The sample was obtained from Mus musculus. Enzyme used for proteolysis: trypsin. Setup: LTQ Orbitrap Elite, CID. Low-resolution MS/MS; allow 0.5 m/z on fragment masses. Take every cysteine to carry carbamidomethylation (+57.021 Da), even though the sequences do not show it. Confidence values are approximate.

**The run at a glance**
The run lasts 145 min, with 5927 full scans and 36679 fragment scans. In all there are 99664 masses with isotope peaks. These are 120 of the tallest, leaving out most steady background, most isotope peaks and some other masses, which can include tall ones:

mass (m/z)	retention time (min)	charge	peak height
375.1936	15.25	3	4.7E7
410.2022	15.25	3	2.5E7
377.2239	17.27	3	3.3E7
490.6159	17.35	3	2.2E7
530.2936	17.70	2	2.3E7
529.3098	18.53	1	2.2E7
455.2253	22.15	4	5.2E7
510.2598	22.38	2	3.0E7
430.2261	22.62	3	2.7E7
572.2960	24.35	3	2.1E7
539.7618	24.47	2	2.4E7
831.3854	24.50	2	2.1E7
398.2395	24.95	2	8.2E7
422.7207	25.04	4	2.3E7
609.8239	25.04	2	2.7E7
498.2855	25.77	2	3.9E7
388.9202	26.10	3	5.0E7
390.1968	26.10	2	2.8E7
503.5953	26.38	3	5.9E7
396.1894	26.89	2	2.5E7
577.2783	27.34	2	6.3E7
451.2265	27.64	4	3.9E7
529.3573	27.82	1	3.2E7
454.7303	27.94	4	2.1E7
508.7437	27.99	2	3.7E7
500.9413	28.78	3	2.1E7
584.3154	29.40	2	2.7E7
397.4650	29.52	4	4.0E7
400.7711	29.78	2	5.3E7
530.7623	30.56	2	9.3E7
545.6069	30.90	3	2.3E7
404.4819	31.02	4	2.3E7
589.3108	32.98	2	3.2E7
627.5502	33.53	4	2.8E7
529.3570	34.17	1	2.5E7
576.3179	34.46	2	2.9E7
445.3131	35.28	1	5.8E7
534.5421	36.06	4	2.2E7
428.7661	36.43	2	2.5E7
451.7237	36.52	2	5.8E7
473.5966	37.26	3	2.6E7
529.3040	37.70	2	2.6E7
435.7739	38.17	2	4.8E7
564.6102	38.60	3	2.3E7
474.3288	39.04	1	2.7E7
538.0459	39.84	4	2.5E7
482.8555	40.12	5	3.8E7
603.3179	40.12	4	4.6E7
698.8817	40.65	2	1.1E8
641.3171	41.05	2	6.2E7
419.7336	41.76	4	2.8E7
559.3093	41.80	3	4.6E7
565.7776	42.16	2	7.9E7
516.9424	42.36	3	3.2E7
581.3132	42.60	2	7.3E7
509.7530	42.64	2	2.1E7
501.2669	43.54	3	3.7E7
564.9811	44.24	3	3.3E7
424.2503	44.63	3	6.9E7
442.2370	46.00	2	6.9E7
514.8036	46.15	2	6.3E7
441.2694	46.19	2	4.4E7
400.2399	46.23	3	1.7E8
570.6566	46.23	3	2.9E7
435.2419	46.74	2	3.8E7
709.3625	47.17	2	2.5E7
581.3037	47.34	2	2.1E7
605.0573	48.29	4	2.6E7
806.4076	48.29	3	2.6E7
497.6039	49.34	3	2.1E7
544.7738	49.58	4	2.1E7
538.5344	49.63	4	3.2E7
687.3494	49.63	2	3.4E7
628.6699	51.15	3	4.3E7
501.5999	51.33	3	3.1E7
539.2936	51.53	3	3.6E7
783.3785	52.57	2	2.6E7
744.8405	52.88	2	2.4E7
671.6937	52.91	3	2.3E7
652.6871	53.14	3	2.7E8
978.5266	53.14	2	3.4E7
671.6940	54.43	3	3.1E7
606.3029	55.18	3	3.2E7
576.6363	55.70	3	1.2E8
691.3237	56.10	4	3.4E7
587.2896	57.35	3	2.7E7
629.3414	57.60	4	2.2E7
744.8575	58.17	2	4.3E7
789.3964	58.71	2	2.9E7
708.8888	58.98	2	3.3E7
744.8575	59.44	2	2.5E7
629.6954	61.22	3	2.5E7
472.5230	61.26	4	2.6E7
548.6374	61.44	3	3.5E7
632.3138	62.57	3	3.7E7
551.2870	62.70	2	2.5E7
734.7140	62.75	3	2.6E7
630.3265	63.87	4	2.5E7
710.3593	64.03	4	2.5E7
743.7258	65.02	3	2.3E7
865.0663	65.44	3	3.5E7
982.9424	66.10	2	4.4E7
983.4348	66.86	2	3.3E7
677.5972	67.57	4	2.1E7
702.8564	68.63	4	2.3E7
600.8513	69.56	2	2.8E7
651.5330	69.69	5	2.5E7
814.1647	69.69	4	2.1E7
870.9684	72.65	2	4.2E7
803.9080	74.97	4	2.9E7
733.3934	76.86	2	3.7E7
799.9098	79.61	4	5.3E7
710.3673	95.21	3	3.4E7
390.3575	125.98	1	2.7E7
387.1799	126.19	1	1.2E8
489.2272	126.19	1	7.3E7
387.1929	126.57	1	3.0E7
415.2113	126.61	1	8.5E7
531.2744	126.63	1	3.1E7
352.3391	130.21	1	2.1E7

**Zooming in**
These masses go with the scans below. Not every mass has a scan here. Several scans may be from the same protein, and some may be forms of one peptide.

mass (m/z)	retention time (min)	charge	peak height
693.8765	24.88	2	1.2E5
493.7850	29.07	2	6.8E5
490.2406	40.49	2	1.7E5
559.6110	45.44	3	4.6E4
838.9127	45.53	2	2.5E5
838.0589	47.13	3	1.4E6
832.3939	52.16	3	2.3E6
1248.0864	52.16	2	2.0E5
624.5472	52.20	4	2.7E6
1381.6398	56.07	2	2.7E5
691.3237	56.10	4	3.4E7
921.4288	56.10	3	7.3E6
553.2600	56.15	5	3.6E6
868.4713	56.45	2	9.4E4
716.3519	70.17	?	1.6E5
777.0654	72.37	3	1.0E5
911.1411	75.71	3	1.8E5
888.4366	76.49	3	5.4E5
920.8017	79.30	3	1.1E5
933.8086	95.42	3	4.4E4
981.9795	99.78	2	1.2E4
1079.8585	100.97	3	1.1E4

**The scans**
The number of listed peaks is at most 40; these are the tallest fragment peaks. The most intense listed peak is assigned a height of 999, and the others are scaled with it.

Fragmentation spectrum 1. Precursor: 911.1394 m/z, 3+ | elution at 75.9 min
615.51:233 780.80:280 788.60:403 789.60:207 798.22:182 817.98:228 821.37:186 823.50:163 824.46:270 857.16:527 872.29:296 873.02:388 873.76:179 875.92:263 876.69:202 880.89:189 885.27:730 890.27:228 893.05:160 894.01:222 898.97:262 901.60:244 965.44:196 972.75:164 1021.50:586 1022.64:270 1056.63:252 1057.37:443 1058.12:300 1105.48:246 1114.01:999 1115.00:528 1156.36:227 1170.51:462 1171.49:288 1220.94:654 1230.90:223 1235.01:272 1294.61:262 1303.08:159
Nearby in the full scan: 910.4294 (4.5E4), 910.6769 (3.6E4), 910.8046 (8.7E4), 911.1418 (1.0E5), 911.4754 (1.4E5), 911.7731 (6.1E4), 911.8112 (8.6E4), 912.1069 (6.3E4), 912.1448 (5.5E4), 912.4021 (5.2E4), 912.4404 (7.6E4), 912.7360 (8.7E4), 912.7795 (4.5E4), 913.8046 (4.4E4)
What each peak is:
y20^2 1114.01
y18^2 1021.50
y21^2 1170.51
y19^2 1057.37
y7 788.60
y22^2 1235.01
y8 901.60
y11 1230.90
y7 M+1 789.60
y17^2 965.44
b15^2 880.89
b17^2 or y9 972.75
Call: DFELNALNARIEDEQ(deam)ALGSQLQKK (0.40); alternatively DFELNALN(deam)ARIEDEQALGSQLQKK (0.20); alternatively DFELNALNAR(cit)IEDEQALGSQLQKK (0.10); alternatively DFELN(deam)ALNARIEDEQALGSQLQKK (0.05); alternatively something else (0.25)
These differ only in where the modification sits.
Protein: Myosin-7 (Myh7, Q91Z83), if the peptide is right

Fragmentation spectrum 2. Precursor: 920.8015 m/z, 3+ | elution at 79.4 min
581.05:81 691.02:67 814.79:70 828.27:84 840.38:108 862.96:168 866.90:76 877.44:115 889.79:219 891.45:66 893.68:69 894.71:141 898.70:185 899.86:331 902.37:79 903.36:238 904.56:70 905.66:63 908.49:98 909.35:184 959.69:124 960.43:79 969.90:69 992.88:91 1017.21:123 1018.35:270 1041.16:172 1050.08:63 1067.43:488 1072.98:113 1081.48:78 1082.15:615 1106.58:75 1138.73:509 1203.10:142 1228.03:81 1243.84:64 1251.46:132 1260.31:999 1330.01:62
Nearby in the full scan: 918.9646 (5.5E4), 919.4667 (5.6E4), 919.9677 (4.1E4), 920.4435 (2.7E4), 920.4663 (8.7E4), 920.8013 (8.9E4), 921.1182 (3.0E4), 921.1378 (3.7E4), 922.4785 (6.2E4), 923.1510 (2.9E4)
What each peak is:
y23^2 1260.31
y20^2 1082.15
y21^2 1138.73
y17^2 903.36
y22^2 1203.10
b15^2 or y17-18^2 894.71
y9-18 or y23^3 840.38
y18^2 960.43
b23^2 1243.84
Call: LQNEIEDLM(ox)VDVERSN(deam)AAAAALDKK (0.25); alternatively LQNEIEDLM(ox)VDVER(cit)SNAAAAALDKK (0.05); alternatively something else (0.70)
These differ only in where the modification sits.
Protein: Myosin-7 (Myh7, Q91Z83) (or a close relative), if the peptide is right

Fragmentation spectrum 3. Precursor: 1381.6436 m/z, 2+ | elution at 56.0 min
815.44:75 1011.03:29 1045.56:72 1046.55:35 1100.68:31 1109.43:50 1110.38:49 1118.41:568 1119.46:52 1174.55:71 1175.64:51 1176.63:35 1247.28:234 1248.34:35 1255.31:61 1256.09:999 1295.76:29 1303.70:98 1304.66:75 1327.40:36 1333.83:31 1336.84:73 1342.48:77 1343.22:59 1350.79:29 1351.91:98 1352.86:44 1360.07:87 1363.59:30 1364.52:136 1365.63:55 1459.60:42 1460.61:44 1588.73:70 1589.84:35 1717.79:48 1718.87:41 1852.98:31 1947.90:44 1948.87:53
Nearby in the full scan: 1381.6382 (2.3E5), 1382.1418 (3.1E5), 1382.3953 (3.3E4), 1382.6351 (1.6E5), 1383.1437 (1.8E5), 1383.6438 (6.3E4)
What each peak is:
y20^2 1256.09
y18^2 1118.41
y11 1303.70
y7 815.44
y11 M+1 1304.66
y9 1045.56
y10 1174.55
b12 1588.73
b15 M+1 1948.87
b13 1717.79
b11 M+1 1460.61
b15 1947.90
b11 1459.60
b13 M+1 1718.87
y9 M+1 1046.55
b12 M+1 1589.84
y15 1852.98
Call: HDCDLLREQYEEETEAKAELQR (0.90)
Protein: Myosin-7 (Myh7, Q91Z83)

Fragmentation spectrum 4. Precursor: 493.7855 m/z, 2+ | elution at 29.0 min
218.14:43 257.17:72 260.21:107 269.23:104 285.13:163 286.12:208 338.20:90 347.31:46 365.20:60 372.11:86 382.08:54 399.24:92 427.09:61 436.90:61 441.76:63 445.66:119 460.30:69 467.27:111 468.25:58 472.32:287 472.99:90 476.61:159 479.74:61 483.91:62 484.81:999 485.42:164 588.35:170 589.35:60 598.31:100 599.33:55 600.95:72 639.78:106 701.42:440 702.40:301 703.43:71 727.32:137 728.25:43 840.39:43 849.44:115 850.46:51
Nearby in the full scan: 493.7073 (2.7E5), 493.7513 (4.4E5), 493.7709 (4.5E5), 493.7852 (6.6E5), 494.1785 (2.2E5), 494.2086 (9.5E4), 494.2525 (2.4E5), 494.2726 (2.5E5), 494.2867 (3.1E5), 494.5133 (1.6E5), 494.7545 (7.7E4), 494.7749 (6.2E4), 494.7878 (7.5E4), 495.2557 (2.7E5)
What each peak is:
prec-18^2 484.81
y6 701.42
b2 286.12
y5 588.35
b2-17 269.23
b3 399.24
y4 460.30
y7^2 436.90
y5 M+1 589.35
b3-17 382.08
y3 347.31
b7 840.39
y2 218.14
Call: NK(carb)IQLEAK (0.70); alternatively (carb)-NKIQLEAK (0.15)
These differ only in where the modification sits.
Protein: Myosin-7 (Myh7, Q91Z83) (or a close relative)

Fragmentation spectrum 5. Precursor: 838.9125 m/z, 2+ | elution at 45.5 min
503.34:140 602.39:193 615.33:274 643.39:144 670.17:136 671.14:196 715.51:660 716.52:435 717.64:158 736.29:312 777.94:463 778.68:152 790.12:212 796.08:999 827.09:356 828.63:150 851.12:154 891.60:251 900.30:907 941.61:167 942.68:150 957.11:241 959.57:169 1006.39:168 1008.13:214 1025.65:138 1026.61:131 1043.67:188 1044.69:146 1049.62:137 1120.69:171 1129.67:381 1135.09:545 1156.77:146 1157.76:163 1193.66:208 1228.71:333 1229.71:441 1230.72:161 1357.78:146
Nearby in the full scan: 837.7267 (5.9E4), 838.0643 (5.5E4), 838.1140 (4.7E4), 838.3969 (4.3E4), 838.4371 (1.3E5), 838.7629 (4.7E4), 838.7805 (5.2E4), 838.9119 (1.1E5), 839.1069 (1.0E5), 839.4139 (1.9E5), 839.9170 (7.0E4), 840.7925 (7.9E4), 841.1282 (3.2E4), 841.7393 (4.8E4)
What each peak is:
b11 1043.67
y10 1120.69
b11 M+1 1044.69
b12 1156.77
y9 1049.62
Call: LEEAGGATSVQIEMNK (0.90)
Protein: Myosin-7 (Myh7, Q91Z83) (or a close relative)

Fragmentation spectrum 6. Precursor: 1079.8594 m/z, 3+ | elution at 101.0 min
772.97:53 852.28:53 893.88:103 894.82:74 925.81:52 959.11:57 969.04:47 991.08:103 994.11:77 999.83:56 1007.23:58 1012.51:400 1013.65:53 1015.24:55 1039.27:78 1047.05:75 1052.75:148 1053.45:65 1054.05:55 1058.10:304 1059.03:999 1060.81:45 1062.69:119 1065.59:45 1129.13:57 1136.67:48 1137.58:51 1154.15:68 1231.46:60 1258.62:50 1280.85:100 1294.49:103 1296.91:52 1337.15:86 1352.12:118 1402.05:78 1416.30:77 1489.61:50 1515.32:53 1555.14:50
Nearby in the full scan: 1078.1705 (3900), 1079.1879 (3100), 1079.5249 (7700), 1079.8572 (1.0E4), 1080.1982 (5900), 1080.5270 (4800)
What each peak is:
y27^3 1012.51
b24^2 1294.49
b15^2 893.88
b17^2 994.11
y21^2 1154.15
b13^2 772.97
y10 1136.67
y9 1065.59
Call: SDLSRELEEISERLEEAGGATSVQIEM(ox)NK selected as M+1 (0.40); alternatively something else (0.60)
Protein: Myosin-7 (Myh7, Q91Z83) (or a close relative), if the peptide is right

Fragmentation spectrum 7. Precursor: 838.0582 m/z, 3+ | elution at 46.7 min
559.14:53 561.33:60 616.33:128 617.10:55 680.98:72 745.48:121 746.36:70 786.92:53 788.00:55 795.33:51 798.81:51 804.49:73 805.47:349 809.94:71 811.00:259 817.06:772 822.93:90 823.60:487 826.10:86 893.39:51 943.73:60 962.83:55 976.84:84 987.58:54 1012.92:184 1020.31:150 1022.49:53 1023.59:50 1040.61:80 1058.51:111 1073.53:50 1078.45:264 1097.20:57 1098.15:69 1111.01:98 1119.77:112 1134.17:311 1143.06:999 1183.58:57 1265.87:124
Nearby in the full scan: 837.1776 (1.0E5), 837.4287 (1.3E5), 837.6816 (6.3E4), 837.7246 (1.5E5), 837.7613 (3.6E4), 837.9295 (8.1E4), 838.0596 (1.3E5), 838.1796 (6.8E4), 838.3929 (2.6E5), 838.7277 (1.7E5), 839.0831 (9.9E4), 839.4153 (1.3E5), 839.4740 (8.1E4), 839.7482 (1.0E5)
What each peak is:
y18^2 1078.45
y17^2 1012.92
b10^2 616.33
b12^2 745.48
b17^2 1040.61
b11^2 680.98
b13^2 809.94
y5 561.33
b18^2 1097.20
b8 987.58
y9 1022.49
y8 893.39
Call: VKEMTERLEDEEEM(ox)NAELTAK selected as M+1 (0.60); alternatively VKEMTERLEDEEEM(ox)N(deam)AELTAK (0.25); alternatively something else (0.15)
Protein: Myosin-7 (Myh7, Q91Z83) (or a close relative)

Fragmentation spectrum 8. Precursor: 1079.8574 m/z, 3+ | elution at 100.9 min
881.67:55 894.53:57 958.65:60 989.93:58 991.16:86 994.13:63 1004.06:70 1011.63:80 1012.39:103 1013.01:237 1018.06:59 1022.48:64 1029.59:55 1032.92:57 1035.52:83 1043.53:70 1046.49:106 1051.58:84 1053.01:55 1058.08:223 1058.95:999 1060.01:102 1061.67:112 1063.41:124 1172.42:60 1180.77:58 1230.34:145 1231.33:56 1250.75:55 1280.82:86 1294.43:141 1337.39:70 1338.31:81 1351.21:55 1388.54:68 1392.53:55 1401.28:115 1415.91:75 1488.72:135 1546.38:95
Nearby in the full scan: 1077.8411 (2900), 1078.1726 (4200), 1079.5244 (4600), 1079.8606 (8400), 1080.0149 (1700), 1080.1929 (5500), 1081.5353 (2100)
What each peak is:
b23^2 1230.34
b24^2 1294.43
b27^2 1488.72
y27^3 1012.39
b12 1388.54
b18^2 1022.48
b17^2 994.13
b16^2 958.65
b22^2 1180.77
y19^2 1032.92
y12 1250.75
Call: SDLSRELEEISERLEEAGGATSVQIEM(ox)NK selected as M+1 (0.80); alternatively something else (0.20)
Protein: Myosin-7 (Myh7, Q91Z83) (or a close relative), if the peptide is right

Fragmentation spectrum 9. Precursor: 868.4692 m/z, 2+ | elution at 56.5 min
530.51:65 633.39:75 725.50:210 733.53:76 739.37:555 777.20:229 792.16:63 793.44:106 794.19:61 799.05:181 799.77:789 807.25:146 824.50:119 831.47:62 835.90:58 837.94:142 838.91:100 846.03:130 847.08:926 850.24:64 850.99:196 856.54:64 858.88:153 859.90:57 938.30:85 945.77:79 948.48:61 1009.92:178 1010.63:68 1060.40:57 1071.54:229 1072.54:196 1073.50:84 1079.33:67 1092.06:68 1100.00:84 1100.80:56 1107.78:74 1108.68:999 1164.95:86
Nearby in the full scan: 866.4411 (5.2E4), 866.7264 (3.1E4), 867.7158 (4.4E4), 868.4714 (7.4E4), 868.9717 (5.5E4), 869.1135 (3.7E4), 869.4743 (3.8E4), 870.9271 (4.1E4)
What each peak is: no assignments
Call: GKLTYTQQLEDLK(carb)R (0.30); alternatively DTGQYVLTLKNVAGTR (0.10); alternatively something else (0.60)
Another sequence also explains some of the peaks.
Protein: Myosin-7 (Myh7, Q91Z83), if the peptide is right

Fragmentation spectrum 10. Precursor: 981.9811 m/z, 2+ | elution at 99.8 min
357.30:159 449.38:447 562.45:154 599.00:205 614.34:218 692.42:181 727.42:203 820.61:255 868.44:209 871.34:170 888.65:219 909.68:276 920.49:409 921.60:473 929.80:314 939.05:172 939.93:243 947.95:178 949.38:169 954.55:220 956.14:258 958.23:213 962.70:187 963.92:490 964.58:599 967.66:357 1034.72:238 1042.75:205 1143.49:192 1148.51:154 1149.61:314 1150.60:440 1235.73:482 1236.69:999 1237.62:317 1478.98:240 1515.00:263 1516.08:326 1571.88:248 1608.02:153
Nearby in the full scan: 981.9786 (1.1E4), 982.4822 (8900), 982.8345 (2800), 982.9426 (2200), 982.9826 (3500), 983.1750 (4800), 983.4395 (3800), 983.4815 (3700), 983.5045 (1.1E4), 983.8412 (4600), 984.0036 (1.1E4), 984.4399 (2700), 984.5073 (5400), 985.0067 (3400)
What each peak is:
y12 1236.69
y9 921.60
y5 449.38
y12 M+1 1237.62
b8 929.80
y11 1149.61
b13 1515.00
y8 820.61
b14 1571.88
y14 1478.98
y10 1034.72
b5 614.34
y16^2 868.44
b9 1042.75
b6 727.42
b10 1143.49
y6 562.45
y15 1608.02
Call: NLQEEISDLTEQ(deam)LGSTGK (0.95)
Protein: Myosin-7 (Myh7, Q91Z83)

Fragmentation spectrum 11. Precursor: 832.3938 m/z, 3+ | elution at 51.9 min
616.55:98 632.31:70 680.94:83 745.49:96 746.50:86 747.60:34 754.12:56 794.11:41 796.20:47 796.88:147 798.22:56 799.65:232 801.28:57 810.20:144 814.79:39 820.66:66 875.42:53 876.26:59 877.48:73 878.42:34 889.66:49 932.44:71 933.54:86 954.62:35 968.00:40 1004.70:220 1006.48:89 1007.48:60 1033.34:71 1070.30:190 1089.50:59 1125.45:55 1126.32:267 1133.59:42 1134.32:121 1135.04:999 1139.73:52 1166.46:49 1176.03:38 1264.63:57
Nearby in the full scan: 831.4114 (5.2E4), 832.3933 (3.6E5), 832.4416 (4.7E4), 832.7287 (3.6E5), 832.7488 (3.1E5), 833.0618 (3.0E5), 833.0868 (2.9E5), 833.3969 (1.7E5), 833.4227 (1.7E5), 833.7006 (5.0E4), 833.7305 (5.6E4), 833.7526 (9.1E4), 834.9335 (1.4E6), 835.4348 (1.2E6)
What each peak is:
y20^3 799.65
y17^2 1004.70
y18^2 1070.30
b13^2 810.20
y19^2 1134.32
b10^2 616.55
b12^2 745.49
y9 1006.48
b11^2 680.94
y8 877.48
b15^2 932.44
y6 632.31
y9 M+1 1007.48
y11 1264.63
b14^2 875.42
b19^2 1139.73
y15^2 889.66
b16^2 968.00
y8 M+1 878.42
Call: VKEMTERLEDEEEMNAELTAK (0.99)
Protein: Myosin-7 (Myh7, Q91Z83) (or a close relative)

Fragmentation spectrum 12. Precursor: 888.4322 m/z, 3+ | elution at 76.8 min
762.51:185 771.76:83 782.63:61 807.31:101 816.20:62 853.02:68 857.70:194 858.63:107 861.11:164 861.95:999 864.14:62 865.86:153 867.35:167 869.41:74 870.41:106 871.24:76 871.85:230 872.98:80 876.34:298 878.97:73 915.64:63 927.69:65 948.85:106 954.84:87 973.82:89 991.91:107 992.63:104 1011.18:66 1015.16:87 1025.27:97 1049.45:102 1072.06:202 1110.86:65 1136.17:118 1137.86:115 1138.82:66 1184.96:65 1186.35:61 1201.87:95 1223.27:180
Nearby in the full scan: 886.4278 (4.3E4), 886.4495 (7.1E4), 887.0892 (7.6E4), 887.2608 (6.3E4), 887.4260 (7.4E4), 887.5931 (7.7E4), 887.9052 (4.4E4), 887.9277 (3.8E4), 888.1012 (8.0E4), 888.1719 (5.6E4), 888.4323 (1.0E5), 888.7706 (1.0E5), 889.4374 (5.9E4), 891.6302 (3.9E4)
What each peak is:
y6 762.51
b21^2 1136.17
y9 1049.45
y19^2 1025.27
b22^2 or y22-18^2 1201.87
b19^2 1015.16
b14^2 771.76
y15^2 782.63
Call: ELEEISERLEEAGGATSVQIEMNK selected as M+1 (0.40); alternatively something else (0.60)
Protein: Myosin-7 (Myh7, Q91Z83) (or a close relative), if the peptide is right

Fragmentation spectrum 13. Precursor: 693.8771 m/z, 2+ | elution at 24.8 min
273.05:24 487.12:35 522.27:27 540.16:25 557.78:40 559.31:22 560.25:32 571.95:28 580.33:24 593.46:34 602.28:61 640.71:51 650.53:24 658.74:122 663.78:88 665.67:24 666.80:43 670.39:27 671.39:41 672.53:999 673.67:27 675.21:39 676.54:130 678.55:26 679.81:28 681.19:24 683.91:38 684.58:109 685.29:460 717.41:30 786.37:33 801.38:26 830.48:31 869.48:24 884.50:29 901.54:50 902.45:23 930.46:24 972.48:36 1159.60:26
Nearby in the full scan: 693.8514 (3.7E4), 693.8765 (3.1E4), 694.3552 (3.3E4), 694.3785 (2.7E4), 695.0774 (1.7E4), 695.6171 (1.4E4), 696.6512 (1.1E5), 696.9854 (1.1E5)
What each peak is:
prec-18^2 685.29
y4 602.28
y7 901.54
y10^2 557.78
y8 972.48
y11^2 593.46
y6 830.48
y5 717.41
y7-17 884.50
b8 670.39
y9^2 522.27
b7-17 540.16
y12^2 650.53
b3 273.05
y7 M+1 902.45
Call: SNAAAAALDKK(carb)QR (0.50); alternatively SNAAAAALDK(carb)KQR (0.35)
These differ only in where the modification sits.
Protein: Myosin-7 (Myh7, Q91Z83) (or a close relative)

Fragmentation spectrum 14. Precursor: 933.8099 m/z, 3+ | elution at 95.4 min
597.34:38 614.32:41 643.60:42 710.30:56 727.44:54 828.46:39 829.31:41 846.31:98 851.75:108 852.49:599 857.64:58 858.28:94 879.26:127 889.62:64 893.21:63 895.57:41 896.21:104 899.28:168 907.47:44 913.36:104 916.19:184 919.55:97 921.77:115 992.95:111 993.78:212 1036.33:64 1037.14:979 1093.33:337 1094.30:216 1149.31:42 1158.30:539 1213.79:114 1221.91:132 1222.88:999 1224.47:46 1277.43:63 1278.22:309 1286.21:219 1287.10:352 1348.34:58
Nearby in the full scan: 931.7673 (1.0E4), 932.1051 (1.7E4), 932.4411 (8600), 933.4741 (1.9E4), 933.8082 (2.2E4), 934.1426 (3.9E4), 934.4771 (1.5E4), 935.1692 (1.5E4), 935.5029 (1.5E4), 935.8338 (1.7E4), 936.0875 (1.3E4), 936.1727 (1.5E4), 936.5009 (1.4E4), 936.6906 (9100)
What each peak is:
y20^2 1093.33
y23^2 1286.21
y22^2 1221.91
y16^2 879.26
y18^2 992.95
b6-17 710.30
b6 727.44
y12^2 643.60
b5 614.32
b15^2 829.31
y24^3 895.57
y15^2 828.46
b5-17 597.34
Call: NLQEEISDLTEQLGSTGKSIHELEK selected as M+1 (0.90)
Protein: Myosin-7 (Myh7, Q91Z83)

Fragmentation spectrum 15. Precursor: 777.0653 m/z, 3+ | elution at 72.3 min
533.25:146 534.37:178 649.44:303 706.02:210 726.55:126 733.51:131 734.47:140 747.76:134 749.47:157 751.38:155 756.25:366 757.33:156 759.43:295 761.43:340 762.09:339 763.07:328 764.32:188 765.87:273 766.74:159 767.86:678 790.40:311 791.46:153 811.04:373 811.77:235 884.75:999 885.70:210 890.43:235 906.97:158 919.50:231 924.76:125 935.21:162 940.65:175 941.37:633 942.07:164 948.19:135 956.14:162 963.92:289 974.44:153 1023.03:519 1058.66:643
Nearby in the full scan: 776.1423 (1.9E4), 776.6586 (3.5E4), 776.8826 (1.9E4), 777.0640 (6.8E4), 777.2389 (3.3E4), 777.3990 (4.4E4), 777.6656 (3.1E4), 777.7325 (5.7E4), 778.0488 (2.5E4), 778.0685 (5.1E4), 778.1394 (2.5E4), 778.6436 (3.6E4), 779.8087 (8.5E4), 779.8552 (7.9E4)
What each peak is:
y7 790.40
b11^2 649.44
b17^2 963.92
y8 919.50
b12^2 706.02
b9^2 534.37
y7 M+1 791.46
y4 533.25
y6 733.51
Call: (carb)-AKVKLEQQVDDLEGSLEQEK (0.20); alternatively AKVK(carb)LEQQVDDLEGSLEQEK (0.05); alternatively AK(carb)VKLEQQVDDLEGSLEQEK (0.05); alternatively something else (0.70)
These differ only in where the modification sits.
Protein: Myosin-7 (Myh7, Q91Z83), if the peptide is right

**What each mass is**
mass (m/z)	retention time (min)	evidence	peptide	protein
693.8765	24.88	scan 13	SNAAAAALDKK(carb)QR (site uncertain)	Myh7 (or a close relative)
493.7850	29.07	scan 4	NK(carb)IQLEAK (site uncertain)	Myh7 (or a close relative)
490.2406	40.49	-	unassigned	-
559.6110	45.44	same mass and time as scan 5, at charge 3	LEEAGGATSVQIEMNK	Myh7 (or a close relative)
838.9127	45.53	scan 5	LEEAGGATSVQIEMNK	Myh7 (or a close relative)
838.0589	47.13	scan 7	VKEMTERLEDEEEM(ox)NAELTAK selected as M+1 (modification uncertain)	Myh7 (or a close relative)
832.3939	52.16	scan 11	VKEMTERLEDEEEMNAELTAK	Myh7 (or a close relative)
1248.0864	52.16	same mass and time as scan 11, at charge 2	VKEMTERLEDEEEMNAELTAK	Myh7 (or a close relative)
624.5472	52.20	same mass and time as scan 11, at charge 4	VKEMTERLEDEEEMNAELTAK	Myh7 (or a close relative)
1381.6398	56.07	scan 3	HDCDLLREQYEEETEAKAELQR	Myh7
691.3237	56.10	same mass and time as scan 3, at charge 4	HDCDLLREQYEEETEAKAELQR	Myh7
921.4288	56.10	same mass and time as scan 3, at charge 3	HDCDLLREQYEEETEAKAELQR	Myh7
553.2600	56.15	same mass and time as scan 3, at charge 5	HDCDLLREQYEEETEAKAELQR	Myh7
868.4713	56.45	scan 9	GKLTYTQQLEDLK(carb)R (only a guess)	Myh7, if the peptide is right
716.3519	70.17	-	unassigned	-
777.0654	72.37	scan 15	(carb)-AKVKLEQQVDDLEGSLEQEK (only a guess)	Myh7, if the peptide is right
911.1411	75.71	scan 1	DFELNALNARIEDEQ(deam)ALGSQLQKK (only a guess)	Myh7, if the peptide is right
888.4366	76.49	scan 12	ELEEISERLEEAGGATSVQIEMNK selected as M+1 (only a guess)	Myh7 (or a close relative), if the peptide is right
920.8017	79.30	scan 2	LQNEIEDLM(ox)VDVERSN(deam)AAAAALDKK (only a guess)	Myh7 (or a close relative), if the peptide is right
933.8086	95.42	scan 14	NLQEEISDLTEQLGSTGKSIHELEK selected as M+1	Myh7
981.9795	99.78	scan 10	NLQEEISDLTEQ(deam)LGSTGK	Myh7
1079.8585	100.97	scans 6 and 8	SDLSRELEEISERLEEAGGATSVQIEM(ox)NK selected as M+1 (uncertain)	Myh7 (or a close relative), if the peptide is right

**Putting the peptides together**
- Scans 3, 4, 5, 7, 10, 11, 13 and 14: 7 peptides of Myosin-7 (Myh7, Q91Z83). These scans cover residues 911-939, 1150-1165, 1338-1359, 1435-1447 and 1504-1528 of its 1935 residues. 4 of the peptides could also come from a close relative. Scans 1, 2, 6, 8, 9, 12 and 15 may belong here too.